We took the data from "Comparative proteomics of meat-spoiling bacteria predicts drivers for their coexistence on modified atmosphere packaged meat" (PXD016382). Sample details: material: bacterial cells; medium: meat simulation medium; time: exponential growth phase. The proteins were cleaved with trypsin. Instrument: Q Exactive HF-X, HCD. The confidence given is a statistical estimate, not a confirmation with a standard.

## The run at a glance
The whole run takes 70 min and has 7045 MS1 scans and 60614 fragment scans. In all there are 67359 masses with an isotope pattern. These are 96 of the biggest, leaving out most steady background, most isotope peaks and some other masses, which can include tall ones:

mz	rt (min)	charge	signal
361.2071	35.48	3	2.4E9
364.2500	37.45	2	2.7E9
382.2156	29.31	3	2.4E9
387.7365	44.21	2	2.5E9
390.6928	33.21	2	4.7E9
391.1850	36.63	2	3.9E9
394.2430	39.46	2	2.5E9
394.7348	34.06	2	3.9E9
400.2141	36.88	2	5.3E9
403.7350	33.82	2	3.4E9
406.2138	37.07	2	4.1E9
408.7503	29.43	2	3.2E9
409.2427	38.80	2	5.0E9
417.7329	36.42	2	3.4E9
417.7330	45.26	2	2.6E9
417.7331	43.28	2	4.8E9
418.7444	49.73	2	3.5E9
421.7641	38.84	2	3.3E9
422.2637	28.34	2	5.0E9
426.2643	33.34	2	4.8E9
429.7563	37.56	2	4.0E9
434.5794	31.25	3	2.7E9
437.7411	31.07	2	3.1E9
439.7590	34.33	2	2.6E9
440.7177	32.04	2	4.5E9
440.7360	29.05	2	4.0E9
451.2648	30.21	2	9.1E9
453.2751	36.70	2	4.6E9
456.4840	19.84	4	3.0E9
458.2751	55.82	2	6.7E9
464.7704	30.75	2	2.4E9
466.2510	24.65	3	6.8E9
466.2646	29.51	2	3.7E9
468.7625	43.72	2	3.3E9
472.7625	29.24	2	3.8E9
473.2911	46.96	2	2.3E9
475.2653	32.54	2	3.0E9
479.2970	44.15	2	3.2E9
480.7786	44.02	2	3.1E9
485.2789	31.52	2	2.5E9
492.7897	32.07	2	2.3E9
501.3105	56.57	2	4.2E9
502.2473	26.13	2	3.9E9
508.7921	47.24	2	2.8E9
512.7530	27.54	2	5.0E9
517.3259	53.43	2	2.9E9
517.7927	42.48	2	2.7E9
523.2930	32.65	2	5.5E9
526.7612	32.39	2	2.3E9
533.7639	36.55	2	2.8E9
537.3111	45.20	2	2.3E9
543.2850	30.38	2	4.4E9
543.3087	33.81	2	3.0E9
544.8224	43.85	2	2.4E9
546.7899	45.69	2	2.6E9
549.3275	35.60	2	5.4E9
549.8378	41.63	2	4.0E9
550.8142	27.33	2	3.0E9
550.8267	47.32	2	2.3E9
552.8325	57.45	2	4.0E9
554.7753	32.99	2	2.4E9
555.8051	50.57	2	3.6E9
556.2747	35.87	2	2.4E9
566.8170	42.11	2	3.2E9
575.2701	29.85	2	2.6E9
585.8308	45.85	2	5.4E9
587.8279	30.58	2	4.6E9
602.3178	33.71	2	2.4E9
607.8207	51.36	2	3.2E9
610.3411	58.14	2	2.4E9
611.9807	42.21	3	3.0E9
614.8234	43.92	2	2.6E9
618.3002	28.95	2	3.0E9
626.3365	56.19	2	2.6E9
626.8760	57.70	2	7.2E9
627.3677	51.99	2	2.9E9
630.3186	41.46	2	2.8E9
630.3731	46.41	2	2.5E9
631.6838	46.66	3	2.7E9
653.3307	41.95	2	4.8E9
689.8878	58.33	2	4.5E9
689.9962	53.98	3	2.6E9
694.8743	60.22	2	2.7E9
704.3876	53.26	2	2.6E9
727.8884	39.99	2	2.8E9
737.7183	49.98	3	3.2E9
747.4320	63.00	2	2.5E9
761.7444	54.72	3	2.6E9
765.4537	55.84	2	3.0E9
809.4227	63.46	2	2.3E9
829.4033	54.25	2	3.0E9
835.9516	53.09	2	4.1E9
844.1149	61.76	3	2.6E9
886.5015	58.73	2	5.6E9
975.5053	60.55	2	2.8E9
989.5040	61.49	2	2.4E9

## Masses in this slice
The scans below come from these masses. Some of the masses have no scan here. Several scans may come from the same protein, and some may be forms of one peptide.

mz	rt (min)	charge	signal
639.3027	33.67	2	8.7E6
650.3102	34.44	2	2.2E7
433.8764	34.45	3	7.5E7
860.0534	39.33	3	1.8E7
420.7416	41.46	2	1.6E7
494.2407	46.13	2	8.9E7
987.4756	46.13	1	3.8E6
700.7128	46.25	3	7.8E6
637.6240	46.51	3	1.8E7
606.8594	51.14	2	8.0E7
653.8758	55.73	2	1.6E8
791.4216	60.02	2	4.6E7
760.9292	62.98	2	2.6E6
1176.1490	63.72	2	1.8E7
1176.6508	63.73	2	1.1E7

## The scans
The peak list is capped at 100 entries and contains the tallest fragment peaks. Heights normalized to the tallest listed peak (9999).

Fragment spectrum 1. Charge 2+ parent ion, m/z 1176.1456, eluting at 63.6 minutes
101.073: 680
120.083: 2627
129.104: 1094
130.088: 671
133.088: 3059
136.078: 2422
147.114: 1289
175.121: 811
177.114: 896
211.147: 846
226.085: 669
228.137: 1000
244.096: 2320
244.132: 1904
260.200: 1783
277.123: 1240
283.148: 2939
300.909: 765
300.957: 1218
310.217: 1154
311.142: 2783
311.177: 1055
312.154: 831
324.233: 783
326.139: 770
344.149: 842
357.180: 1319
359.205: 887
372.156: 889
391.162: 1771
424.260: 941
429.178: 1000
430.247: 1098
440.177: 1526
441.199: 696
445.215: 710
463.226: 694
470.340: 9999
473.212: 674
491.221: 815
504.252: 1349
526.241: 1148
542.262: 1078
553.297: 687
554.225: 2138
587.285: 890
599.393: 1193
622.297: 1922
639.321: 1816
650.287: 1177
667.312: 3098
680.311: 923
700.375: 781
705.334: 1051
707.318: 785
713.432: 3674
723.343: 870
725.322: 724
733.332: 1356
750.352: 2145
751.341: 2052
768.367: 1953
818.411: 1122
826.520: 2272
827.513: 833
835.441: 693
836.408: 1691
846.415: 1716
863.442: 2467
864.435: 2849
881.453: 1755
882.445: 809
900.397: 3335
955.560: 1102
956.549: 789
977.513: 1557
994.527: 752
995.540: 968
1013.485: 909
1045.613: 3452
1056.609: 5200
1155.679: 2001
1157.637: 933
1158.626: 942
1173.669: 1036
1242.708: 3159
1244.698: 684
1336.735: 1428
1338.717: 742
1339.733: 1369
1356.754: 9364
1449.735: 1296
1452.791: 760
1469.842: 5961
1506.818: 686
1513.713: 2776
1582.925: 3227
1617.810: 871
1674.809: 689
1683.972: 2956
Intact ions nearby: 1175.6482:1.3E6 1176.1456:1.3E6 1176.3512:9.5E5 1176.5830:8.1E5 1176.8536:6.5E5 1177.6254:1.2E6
Leading candidate: YFENLTLINSVTEINEPILK picked at isotope +1 - 0.90
Fragment annotation:
| m/z | ion |
|---|---|
| 147.114 | y1 |
| 260.200 | y2 |
| 470.340 | y4 |
| 713.432 | y6 |
| 826.520 | y7 |
| 955.560 | y8 |
| 1056.609 | y9 |
| 1155.679 | y10 |
| 1242.708 | y11 |
| 1356.754 | y12 |
| 1469.842 | y13 |
| 1582.925 | y14 |
| 1683.972 | y15 |
| 311.142 | b2 |
| 667.312 | b5 |
| 768.367 | b6 |
| 881.453 | b7 |
| 994.527 | b8 |
| 129.104 | y1-18 |
| 130.088 | y1-17 |
| 1339.733 | y12-17 |
| 650.287 | b5-17 |
| 750.352 | b6-18 |
| 751.341 | b6-17 |
| 863.442 | b7-18 |
| 977.513 | b8-17 |
| 283.148 | a2 |
| 639.321 | a5 |
| 211.147 | internal-PI |
| 226.085 | internal-EN-18 |
| 228.137 | internal-NL |
| 244.096 | internal-EN |
| 277.123 | internal-FE |
| 324.233 | internal-PIL |
| 357.180 | internal-ENL |
| 504.252 | internal-FENL |
| 120.083 | imm. F |
| 136.078 | imm. Y |

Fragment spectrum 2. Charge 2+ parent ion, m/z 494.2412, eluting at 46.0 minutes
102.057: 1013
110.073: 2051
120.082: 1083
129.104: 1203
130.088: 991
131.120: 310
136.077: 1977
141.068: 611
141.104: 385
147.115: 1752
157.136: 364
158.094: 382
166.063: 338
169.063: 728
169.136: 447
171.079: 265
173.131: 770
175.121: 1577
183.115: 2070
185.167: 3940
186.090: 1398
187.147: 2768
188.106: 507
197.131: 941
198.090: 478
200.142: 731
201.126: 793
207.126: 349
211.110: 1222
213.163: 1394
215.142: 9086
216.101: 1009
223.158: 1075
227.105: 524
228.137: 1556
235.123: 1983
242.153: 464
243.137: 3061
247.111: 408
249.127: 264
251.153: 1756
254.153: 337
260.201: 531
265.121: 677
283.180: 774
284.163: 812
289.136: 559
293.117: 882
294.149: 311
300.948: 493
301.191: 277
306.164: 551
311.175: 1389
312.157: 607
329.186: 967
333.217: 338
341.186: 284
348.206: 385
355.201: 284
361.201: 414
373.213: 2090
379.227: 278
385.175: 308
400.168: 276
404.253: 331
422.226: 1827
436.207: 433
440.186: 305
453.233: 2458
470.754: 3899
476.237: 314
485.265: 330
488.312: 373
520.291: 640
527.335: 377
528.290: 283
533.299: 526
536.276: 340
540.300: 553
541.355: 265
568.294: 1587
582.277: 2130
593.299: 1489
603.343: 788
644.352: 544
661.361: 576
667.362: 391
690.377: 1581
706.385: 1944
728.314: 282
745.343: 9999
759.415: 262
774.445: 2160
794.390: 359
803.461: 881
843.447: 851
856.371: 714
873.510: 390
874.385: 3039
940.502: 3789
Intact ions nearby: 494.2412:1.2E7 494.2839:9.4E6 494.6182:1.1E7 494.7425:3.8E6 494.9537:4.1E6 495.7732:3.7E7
Leading candidate: LEYEFMR - 0.99
Fragment annotation:
| m/z | ion |
|---|---|
| 175.121 | y1 |
| 306.164 | y2 |
| 453.233 | y3 |
| 582.277 | y4 |
| 745.343 | y5 |
| 874.385 | y6 |
| 243.137 | b2 |
| 158.094 | y1-17 |
| 289.136 | y2-17 |
| 436.207 | y3-17 |
| 728.314 | y5-17 |
| 856.371 | y6-18 |
| 215.142 | a2 |
| 440.186 | internal-YEF |
| 102.057 | imm. E |
| 120.082 | imm. F |
| 136.077 | imm. Y |
Another precursor seems to contribute: LNTIVPHIGYPEK, 3+, precursor 494.28. Ions: y1 147.115, b2 228.137, b3 329.186, y3 373.213, y4 536.276, y5 593.299, y6 706.385, y7 843.447, y8 940.502

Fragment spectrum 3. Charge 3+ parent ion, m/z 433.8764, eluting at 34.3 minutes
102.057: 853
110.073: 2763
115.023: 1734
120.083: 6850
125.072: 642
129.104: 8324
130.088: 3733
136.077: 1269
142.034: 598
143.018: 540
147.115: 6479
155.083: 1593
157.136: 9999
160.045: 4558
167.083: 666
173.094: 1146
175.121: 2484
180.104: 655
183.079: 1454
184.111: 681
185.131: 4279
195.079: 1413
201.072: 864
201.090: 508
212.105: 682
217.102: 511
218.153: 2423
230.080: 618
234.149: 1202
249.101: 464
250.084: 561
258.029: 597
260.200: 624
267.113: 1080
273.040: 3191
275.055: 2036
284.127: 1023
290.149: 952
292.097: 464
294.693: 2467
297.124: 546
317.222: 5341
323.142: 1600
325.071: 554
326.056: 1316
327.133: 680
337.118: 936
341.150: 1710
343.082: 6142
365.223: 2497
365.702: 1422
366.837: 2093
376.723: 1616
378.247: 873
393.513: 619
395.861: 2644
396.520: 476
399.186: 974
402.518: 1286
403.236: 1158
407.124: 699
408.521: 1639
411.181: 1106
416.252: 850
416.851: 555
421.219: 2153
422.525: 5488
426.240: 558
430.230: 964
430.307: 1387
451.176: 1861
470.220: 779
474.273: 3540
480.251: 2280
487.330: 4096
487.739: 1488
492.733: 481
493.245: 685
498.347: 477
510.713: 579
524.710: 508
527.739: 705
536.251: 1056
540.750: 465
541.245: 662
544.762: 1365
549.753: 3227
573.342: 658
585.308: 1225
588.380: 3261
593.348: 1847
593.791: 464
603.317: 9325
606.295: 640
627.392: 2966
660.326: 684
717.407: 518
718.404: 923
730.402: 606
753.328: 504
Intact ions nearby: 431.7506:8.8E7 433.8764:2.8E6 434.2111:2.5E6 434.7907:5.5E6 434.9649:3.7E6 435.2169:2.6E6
Leading candidate: NPNDEHLDFAK - 0.99
Fragment annotation:
| m/z | ion |
|---|---|
| 147.115 | y1 |
| 218.153 | y2 |
| 365.223 | y3 |
| 480.251 | y4 |
| 730.402 | y6 |
| 365.702 | y6^2 |
| 487.739 | y8^2 |
| 544.762 | y9^2 |
| 395.861 | y10^3 |
| 212.105 | b2 |
| 129.104 | y1-18 |
| 130.088 | y1-17 |
| 421.219 | y7-18^2 |
| 536.251 | y9-17^2 |
| 195.079 | b2-17 |
| 184.111 | a2 |
| 327.133 | internal-PND |
| 102.057 | imm. E |
| 110.073 | imm. H |
| 120.083 | imm. F |

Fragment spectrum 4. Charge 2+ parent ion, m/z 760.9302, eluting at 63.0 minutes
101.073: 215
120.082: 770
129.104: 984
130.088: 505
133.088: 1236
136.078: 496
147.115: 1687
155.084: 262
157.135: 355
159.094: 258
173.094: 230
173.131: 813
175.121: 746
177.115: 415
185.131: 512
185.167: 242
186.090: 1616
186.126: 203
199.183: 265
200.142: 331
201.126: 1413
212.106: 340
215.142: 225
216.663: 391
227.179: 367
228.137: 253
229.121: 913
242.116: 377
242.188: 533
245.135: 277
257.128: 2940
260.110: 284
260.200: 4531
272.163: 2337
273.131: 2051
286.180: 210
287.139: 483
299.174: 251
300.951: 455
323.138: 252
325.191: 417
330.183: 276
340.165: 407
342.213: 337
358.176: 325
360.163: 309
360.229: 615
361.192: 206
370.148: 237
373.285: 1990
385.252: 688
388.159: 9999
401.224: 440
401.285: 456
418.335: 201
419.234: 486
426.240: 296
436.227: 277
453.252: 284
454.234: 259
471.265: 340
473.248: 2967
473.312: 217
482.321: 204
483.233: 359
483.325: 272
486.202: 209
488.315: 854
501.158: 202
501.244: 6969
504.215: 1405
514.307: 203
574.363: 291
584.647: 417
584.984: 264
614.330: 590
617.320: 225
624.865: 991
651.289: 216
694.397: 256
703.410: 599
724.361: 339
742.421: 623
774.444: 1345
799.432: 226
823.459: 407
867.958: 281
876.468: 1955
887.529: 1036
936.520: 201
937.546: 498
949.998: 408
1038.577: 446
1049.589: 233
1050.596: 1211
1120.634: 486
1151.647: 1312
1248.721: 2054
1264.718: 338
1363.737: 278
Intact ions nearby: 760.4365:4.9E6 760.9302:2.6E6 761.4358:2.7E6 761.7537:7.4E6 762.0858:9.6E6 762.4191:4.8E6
Leading candidate: ANALTYIAETLNVK - 0.99
Fragment annotation:
| m/z | ion |
|---|---|
| 147.115 | y1 |
| 360.229 | y3 |
| 473.312 | y4 |
| 574.363 | y5 |
| 703.410 | y6 |
| 774.444 | y7 |
| 887.529 | y8 |
| 1050.596 | y9 |
| 1151.647 | y10 |
| 1264.718 | y11 |
| 186.090 | b2 |
| 257.128 | b3 |
| 471.265 | b5 |
| 129.104 | y1-18 |
| 130.088 | y1-17 |
| 453.252 | b5-18 |
| 454.234 | b5-17 |
| 136.078 | imm. Y |
Another precursor seems to contribute: SIALFPGSFDPLTNGHLDIIR, 3+, precursor 761.75. Ions: y1 175.121, b2 201.126, b3 272.163, b4 385.252, y9 1038.577, y11 1248.721

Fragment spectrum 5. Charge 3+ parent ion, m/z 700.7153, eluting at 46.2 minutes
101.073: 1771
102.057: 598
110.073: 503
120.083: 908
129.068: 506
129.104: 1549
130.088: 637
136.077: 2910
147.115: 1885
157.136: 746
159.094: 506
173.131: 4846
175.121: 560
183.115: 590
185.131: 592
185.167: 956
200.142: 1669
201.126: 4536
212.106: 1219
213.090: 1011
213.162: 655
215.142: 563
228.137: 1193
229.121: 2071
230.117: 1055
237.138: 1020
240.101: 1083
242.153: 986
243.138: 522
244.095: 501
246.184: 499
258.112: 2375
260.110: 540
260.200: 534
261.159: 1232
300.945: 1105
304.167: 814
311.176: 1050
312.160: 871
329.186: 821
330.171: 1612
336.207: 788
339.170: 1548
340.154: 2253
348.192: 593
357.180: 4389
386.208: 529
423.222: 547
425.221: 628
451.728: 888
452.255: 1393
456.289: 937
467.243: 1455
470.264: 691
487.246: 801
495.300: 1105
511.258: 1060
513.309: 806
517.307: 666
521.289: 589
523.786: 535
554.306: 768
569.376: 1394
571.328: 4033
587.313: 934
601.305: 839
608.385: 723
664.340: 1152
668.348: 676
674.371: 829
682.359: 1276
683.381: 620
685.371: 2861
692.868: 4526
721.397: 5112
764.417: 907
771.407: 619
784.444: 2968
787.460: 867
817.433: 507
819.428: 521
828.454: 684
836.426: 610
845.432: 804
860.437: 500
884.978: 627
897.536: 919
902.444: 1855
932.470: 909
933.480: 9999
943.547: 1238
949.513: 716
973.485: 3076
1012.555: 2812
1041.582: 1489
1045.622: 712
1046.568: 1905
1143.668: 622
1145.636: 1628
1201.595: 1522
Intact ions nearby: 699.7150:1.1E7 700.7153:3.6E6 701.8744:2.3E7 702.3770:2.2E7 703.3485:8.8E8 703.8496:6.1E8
Leading candidate: VHVTTSGYGAIDIVNPNVNK picked at isotope +2 - 0.99
Fragment annotation:
| m/z | ion |
|---|---|
| 147.115 | y1 |
| 261.159 | y2 |
| 571.328 | y5 |
| 685.371 | y6 |
| 784.444 | y7 |
| 1012.555 | y9 |
| 237.138 | b2 |
| 336.207 | b3 |
| 682.359 | b7 |
| 845.432 | b8 |
| 902.444 | b9 |
| 451.728 | b9^2 |
| 973.485 | b10 |
| 487.246 | b10^2 |
| 1201.595 | b12 |
| 601.305 | b12^2 |
| 129.104 | y1-18 |
| 130.088 | y1-17 |
| 554.306 | y5-17 |
| 668.348 | y6-17 |
| 304.167 | b6-18^2 |
| 817.433 | a8 |
| 242.153 | internal-GAI |
| 311.176 | internal-VNP |
| 357.180 | internal-GAID |
| 425.221 | internal-VNPN |
| 110.073 | imm. H |
| 136.077 | imm. Y |

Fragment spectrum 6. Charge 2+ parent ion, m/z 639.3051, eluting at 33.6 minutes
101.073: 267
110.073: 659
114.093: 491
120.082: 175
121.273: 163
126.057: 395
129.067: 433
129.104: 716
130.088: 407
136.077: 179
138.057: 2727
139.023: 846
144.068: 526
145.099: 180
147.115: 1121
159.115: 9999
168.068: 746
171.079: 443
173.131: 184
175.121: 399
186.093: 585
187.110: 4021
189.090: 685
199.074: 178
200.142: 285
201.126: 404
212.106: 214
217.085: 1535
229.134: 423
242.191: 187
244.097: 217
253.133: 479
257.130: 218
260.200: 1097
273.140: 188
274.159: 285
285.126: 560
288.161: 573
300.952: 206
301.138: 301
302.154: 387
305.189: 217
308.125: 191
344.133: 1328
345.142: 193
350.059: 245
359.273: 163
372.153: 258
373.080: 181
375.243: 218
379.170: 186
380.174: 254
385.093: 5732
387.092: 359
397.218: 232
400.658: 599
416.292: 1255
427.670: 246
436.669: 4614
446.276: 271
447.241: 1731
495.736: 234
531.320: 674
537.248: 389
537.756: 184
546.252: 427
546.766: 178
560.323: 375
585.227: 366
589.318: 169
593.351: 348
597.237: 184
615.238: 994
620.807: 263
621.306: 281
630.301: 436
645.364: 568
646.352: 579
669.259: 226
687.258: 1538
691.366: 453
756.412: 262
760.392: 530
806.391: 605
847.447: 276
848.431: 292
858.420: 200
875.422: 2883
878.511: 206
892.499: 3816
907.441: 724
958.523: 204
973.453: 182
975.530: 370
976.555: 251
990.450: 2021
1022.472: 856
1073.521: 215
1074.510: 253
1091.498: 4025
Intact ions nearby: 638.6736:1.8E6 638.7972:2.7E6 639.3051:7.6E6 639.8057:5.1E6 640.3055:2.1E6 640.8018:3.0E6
Leading candidate: SVTDN[Deamidated]DNDGVLK - 0.98
Fragment annotation:
| m/z | ion |
|---|---|
| 147.115 | y1 |
| 260.200 | y2 |
| 359.273 | y3 |
| 416.292 | y4 |
| 531.320 | y5 |
| 645.364 | y6 |
| 760.392 | y7 |
| 875.422 | y8 |
| 990.450 | y9 |
| 1091.498 | y10 |
| 546.252 | y10^2 |
| 187.110 | b2 |
| 288.161 | b3 |
| 129.104 | y1-18 |
| 130.088 | y1-17 |
| 242.191 | y2-18 |
| 537.248 | y10-18^2 |
| 615.238 | b6-18 |
| 159.115 | a2 |
| 630.301 | precursor-18^2 |

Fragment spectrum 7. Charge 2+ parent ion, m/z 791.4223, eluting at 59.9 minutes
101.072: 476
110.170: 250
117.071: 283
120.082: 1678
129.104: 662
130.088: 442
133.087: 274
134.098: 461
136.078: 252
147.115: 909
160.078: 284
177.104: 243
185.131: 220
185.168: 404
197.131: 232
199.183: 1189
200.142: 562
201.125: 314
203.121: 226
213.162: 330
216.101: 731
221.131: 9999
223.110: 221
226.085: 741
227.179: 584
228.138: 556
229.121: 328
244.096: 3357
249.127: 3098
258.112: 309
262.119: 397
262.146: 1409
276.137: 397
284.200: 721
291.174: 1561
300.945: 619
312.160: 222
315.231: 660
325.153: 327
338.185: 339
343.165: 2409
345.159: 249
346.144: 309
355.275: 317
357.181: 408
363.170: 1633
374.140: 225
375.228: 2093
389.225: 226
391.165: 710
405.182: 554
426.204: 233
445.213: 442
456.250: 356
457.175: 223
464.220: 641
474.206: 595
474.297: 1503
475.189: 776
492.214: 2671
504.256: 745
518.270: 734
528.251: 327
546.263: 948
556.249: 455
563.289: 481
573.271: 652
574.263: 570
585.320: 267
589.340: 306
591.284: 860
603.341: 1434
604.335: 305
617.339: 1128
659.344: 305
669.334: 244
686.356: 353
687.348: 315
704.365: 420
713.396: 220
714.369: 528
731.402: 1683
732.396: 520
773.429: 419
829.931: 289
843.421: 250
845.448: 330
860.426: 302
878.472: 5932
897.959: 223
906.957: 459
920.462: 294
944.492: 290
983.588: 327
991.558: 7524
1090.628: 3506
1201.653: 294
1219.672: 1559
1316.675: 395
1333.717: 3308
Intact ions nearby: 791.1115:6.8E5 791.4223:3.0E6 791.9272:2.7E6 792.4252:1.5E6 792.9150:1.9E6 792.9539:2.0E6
Leading candidate: TFNEVLFQEVLDK - 0.99
Fragment annotation:
| m/z | ion |
|---|---|
| 147.115 | y1 |
| 262.146 | y2 |
| 375.228 | y3 |
| 474.297 | y4 |
| 603.341 | y5 |
| 731.402 | y6 |
| 878.472 | y7 |
| 991.558 | y8 |
| 1090.628 | y9 |
| 1219.672 | y10 |
| 1333.717 | y11 |
| 249.127 | b2 |
| 363.170 | b3 |
| 492.214 | b4 |
| 591.284 | b5 |
| 704.365 | b6 |
| 129.104 | y1-18 |
| 130.088 | y1-17 |
| 713.396 | y6-18 |
| 714.369 | y6-17 |
| 1201.653 | y10-18 |
| 345.159 | b3-18 |
| 346.144 | b3-17 |
| 474.206 | b4-18 |
| 475.189 | b4-17 |
| 573.271 | b5-18 |
| 574.263 | b5-17 |
| 686.356 | b6-18 |
| 687.348 | b6-17 |
| 221.131 | a2 |
| 464.220 | a4 |
| 563.289 | a5 |
| 185.168 | internal-VL-28 |
| 201.125 | internal-EV-28 |
| 213.162 | internal-VL |
| 216.101 | internal-NE-28 |
| 226.085 | internal-NE-18 |
| 229.121 | internal-EV |
| 244.096 | internal-NE |
| 258.112 | internal-QE |
| 276.137 | internal-FQ |
| 325.153 | internal-NEV-18 |
| 343.165 | internal-NEV |
| 357.181 | internal-QEV |
| 389.225 | internal-LFQ |
| 391.165 | internal-FNE |
| 405.182 | internal-FQE |
| 456.250 | internal-NEVL |
| 518.270 | internal-LFQE |
| 101.072 | imm. Q |
| 120.082 | imm. F |

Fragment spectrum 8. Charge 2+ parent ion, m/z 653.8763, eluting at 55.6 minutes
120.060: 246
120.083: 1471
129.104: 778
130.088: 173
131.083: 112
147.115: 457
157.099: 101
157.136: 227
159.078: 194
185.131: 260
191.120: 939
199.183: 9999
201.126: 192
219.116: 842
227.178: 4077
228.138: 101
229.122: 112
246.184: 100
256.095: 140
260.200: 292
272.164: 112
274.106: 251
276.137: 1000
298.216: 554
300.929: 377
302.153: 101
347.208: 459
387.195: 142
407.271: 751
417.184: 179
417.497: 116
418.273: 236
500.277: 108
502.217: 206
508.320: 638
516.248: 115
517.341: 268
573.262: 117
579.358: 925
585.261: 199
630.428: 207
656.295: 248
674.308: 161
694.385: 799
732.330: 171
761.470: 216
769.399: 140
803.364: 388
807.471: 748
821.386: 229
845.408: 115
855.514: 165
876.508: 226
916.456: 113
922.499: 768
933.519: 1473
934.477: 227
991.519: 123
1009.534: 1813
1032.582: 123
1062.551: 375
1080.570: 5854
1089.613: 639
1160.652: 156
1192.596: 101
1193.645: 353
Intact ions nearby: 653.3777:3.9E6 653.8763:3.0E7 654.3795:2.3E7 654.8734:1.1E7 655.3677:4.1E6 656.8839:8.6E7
Leading candidate: LIASDLDATFLK - 0.99
Fragment annotation:
| m/z | ion |
|---|---|
| 147.115 | y1 |
| 260.200 | y2 |
| 407.271 | y3 |
| 508.320 | y4 |
| 579.358 | y5 |
| 694.385 | y6 |
| 807.471 | y7 |
| 922.499 | y8 |
| 1009.534 | y9 |
| 1080.570 | y10 |
| 227.178 | b2 |
| 298.216 | b3 |
| 500.277 | b5 |
| 129.104 | y1-18 |
| 130.088 | y1-17 |
| 991.519 | y9-18 |
| 1062.551 | y10-18 |
| 199.183 | a2 |
| 131.083 | internal-AS-28 |
| 157.136 | internal-IA-28 |
| 159.078 | internal-AS |
| 185.131 | internal-IA |
| 201.126 | internal-DL-28 |
| 229.122 | internal-DL |
| 256.095 | internal-ASD-18 |
| 272.164 | internal-IAS |
| 274.106 | internal-ASD |
| 387.195 | internal-IASD |
| 120.083 | imm. F |
Another precursor seems to contribute: FAGVGDMIVATVK, 2+, precursor 654.36. Ions: b2 219.116, y2 246.184, b3 276.137, y4 418.273, y5 517.341, y6 630.428, y7 761.470, y9 933.519, y10 1032.582, y11 1089.613, y12 1160.652

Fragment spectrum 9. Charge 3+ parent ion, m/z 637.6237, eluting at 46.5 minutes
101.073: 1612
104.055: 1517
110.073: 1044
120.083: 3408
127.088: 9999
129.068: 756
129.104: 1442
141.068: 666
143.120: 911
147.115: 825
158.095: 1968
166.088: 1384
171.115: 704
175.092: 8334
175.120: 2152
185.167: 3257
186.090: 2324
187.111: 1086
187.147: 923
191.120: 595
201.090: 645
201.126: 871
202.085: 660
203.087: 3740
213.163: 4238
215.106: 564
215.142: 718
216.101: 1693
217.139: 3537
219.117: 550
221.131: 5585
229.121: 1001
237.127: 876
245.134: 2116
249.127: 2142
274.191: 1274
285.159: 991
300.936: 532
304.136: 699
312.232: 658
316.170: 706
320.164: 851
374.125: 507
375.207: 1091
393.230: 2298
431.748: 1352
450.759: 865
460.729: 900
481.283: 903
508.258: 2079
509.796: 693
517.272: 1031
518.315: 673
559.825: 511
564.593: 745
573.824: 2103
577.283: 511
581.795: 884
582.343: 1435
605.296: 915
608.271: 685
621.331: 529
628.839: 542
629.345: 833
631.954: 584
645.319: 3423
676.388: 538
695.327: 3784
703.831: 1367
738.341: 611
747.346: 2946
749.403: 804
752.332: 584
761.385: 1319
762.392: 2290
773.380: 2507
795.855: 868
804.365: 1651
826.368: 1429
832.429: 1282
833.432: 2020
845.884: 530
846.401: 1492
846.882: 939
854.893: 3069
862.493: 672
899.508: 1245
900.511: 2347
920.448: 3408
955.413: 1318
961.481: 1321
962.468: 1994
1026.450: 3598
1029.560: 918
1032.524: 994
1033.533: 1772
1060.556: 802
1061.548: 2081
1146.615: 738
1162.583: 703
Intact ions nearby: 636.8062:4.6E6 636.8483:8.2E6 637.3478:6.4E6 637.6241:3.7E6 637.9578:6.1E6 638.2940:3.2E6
Leading candidate: AMTNSDEELFQHDFAR - 0.99
Fragment annotation:
| m/z | ion |
|---|---|
| 175.120 | y1 |
| 393.230 | y3 |
| 508.258 | y4 |
| 645.319 | y5 |
| 773.380 | y6 |
| 920.448 | y7 |
| 460.729 | y7^2 |
| 1033.533 | y8 |
| 517.272 | y8^2 |
| 1162.583 | y9 |
| 581.795 | y9^2 |
| 703.831 | y11^2 |
| 747.346 | y12^2 |
| 804.365 | y13^2 |
| 854.893 | y14^2 |
| 203.087 | b2 |
| 304.136 | b3 |
| 158.095 | y1-17 |
| 738.341 | y12-18^2 |
| 795.855 | y13-17^2 |
| 845.884 | y14-18^2 |
| 175.092 | a2 |
| 631.954 | precursor-17^3 |
| 374.125 | internal-DEE |
| 101.073 | imm. Q |
| 104.055 | imm. M |
| 110.073 | imm. H |
| 120.083 | imm. F |

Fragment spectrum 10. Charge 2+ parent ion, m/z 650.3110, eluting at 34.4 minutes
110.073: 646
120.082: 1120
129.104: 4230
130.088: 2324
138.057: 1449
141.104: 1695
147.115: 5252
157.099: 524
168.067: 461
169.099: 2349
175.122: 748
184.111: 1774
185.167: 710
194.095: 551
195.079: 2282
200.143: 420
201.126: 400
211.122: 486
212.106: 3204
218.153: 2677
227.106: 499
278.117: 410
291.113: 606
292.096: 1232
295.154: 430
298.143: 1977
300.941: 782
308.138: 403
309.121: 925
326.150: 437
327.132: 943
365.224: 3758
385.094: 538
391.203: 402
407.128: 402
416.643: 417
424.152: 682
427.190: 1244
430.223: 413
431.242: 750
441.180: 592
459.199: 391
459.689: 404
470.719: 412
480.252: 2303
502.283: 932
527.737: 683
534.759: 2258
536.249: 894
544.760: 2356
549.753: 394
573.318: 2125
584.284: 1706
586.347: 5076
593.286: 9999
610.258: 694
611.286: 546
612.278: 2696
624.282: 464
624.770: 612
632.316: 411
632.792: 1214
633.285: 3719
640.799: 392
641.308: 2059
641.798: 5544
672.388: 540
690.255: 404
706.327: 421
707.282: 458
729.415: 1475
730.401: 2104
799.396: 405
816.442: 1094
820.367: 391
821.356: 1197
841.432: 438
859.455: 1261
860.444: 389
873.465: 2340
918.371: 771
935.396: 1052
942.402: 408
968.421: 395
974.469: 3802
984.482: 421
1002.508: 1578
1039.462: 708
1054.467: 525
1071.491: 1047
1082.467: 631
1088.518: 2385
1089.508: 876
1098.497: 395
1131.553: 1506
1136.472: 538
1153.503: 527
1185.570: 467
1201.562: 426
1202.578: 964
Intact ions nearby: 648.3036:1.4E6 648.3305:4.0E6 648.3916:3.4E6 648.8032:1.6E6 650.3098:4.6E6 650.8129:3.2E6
The same neutral mass as scan 3, in a different charge state and at about the same time. Shared peaks include that scan's b2, y1, y2, y3, y4, y6 and y9^2.
Leading candidate: NPNDEHLDFAK - 0.99
Fragment annotation:
| m/z | ion |
|---|---|
| 147.115 | y1 |
| 218.153 | y2 |
| 365.224 | y3 |
| 480.252 | y4 |
| 730.401 | y6 |
| 430.223 | y7^2 |
| 974.469 | y8 |
| 1088.518 | y9 |
| 544.760 | y9^2 |
| 1185.570 | y10 |
| 593.286 | y10^2 |
| 212.106 | b2 |
| 326.150 | b3 |
| 441.180 | b4 |
| 707.282 | b6 |
| 820.367 | b7 |
| 935.396 | b8 |
| 1082.467 | b9 |
| 1153.503 | b10 |
| 129.104 | y1-18 |
| 130.088 | y1-17 |
| 200.143 | y2-18 |
| 201.126 | y2-17 |
| 841.432 | y7-18 |
| 1071.491 | y9-17 |
| 536.249 | y9-17^2 |
| 584.284 | y10-18^2 |
| 194.095 | b2-18 |
| 195.079 | b2-17 |
| 308.138 | b3-18 |
| 309.121 | b3-17 |
| 424.152 | b4-17 |
| 690.255 | b6-17 |
| 918.371 | b8-17 |
| 459.199 | b8-18^2 |
| 459.689 | b8-17^2 |
| 1136.472 | b10-17 |
| 184.111 | a2 |
| 1054.467 | a9 |
| 641.308 | precursor-18^2 |
| 641.798 | precursor-17^2 |
| 327.132 | internal-PND |
| 706.327 | internal-PNDEHL |
| 110.073 | imm. H |
| 120.082 | imm. F |

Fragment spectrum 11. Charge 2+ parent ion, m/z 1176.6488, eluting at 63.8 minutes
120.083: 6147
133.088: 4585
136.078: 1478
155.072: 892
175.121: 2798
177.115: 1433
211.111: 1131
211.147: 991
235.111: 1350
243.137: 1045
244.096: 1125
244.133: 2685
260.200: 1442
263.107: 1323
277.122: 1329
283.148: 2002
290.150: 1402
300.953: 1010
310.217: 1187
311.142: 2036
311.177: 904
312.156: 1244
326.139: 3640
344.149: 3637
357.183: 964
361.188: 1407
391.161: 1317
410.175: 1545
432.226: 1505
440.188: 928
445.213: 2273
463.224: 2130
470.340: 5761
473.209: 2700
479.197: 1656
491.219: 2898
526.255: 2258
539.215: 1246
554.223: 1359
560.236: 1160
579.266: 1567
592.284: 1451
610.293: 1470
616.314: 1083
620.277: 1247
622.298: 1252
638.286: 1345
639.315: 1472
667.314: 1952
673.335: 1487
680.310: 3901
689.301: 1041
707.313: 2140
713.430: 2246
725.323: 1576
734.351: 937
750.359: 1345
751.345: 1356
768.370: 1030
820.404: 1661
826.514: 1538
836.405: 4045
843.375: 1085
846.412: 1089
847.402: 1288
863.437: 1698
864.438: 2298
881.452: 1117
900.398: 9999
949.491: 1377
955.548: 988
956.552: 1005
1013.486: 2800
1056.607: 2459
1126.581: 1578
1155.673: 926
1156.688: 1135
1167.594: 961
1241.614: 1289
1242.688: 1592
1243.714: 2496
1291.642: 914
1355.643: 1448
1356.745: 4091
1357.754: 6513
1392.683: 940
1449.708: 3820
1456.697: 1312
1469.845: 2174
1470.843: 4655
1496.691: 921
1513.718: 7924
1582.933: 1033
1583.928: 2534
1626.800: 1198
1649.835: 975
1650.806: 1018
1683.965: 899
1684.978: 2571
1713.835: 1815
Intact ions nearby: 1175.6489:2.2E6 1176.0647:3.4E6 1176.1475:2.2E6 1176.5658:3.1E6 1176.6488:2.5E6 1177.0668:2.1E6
Leading candidate: YFENLTLINSVTEINEPILK picked at isotope +2 - 0.90; else YFENLTLIDSVTEINEPILK picked at isotope +1 - 0.05
Another sequence also explains some of the peaks.
Fragment annotation under the best match:
| m/z | ion |
|---|---|
| 260.200 | y2 |
| 470.340 | y4 |
| 713.430 | y6 |
| 826.514 | y7 |
| 955.548 | y8 |
| 1056.607 | y9 |
| 1155.673 | y10 |
| 1242.688 | y11 |
| 1356.745 | y12 |
| 1469.845 | y13 |
| 1582.933 | y14 |
| 1683.965 | y15 |
| 311.142 | b2 |
| 440.188 | b3 |
| 554.223 | b4 |
| 667.314 | b5 |
| 768.370 | b6 |
| 881.452 | b7 |
| 750.359 | b6-18 |
| 751.345 | b6-17 |
| 863.437 | b7-18 |
| 864.438 | b7-17 |
| 283.148 | a2 |
| 357.183 | internal-ENL |
| 120.083 | imm. F |
| 136.078 | imm. Y |
| 956.552 | y8 13C |
| 1357.754 | y12 13C |
| 1470.843 | y13 13C |
| 1583.928 | y14 13C |
| 1684.978 | y15 13C |

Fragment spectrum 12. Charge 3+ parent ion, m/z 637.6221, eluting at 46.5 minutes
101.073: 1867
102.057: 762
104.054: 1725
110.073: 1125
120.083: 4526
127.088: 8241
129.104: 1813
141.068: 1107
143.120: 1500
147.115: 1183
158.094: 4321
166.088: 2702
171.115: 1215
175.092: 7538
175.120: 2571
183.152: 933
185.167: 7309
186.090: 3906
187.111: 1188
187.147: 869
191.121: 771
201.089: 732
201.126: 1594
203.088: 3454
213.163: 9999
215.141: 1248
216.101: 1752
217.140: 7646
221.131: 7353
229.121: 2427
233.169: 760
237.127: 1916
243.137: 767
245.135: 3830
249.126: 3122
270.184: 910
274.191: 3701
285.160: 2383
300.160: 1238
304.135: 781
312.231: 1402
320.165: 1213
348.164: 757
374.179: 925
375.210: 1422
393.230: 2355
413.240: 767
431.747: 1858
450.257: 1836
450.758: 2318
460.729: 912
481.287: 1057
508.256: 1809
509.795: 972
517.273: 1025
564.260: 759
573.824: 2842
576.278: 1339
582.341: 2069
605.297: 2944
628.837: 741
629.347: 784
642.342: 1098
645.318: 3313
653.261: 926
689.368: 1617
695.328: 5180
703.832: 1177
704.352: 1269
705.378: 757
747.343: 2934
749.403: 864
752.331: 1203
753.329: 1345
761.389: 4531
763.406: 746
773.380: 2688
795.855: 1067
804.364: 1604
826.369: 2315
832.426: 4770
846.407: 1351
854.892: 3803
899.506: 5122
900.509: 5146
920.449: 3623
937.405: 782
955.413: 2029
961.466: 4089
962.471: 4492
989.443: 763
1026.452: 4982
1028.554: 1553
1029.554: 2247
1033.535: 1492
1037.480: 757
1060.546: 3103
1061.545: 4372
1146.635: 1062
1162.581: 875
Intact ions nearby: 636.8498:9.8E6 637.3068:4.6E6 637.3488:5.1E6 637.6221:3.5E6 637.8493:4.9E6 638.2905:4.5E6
The same precursor as scan 9 and at about the same time. Shared peaks include that scan's y7^2, y8, y8^2, y9, y11^2, y12^2, y13^2 and y14^2.
Leading candidate: AMTNSDEELFQHDFAR - 0.99
Fragment annotation:
| m/z | ion |
|---|---|
| 175.120 | y1 |
| 393.230 | y3 |
| 508.256 | y4 |
| 645.318 | y5 |
| 773.380 | y6 |
| 920.449 | y7 |
| 460.729 | y7^2 |
| 1033.535 | y8 |
| 517.273 | y8^2 |
| 1162.581 | y9 |
| 703.832 | y11^2 |
| 747.343 | y12^2 |
| 804.364 | y13^2 |
| 854.892 | y14^2 |
| 203.088 | b2 |
| 304.135 | b3 |
| 158.094 | y1-17 |
| 795.855 | y13-17^2 |
| 175.092 | a2 |
| 101.073 | imm. Q |
| 102.057 | imm. E |
| 104.054 | imm. M |
| 110.073 | imm. H |
| 120.083 | imm. F |

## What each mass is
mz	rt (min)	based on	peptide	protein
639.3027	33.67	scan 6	SVTDN[Deamidated]DNDGVLK	Hydrolase (HAD superfamily) (A0ABM9V330)
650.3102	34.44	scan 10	NPNDEHLDFAK	Hydrolase (HAD superfamily) (A0ABM9V330)
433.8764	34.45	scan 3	NPNDEHLDFAK	Hydrolase (HAD superfamily) (A0ABM9V330)
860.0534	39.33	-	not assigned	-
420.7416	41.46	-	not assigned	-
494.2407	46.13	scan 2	LEYEFMR	Hydrolase (HAD superfamily) (A0ABM9V330)
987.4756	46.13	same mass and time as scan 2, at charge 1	LEYEFMR	Hydrolase (HAD superfamily) (A0ABM9V330)
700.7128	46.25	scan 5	VHVTTSGYGAIDIVNPNVNK picked at isotope +2	Hydrolase (HAD superfamily) (A0ABM9V330)
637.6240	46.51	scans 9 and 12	AMTNSDEELFQHDFAR	Hydrolase (HAD superfamily) (A0ABM9V330)
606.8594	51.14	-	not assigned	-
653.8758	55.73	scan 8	LIASDLDATFLK	Hydrolase (HAD superfamily) (A0ABM9V330)
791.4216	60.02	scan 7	TFNEVLFQEVLDK	Hydrolase (HAD superfamily) (A0ABM9V330)
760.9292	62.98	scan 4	ANALTYIAETLNVK	Hydrolase (HAD superfamily) (A0ABM9V330)
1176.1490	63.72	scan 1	YFENLTLINSVTEINEPILK picked at isotope +1	Hydrolase (HAD superfamily) (A0ABM9V330)
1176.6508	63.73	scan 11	YFENLTLINSVTEINEPILK picked at isotope +2	Hydrolase (HAD superfamily) (A0ABM9V330)

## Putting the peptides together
- Scans 1, 2, 3, 4, 5, 6, 7, 8, 9, 10, 11 and 12: 9 peptides of Hydrolase (HAD superfamily) (C122C_0506, A0ABM9V330). These scans cover residues 5-16, 20-32, 121-131, 133-152, 160-166, 176-209 and 234-261 of its 267 residues.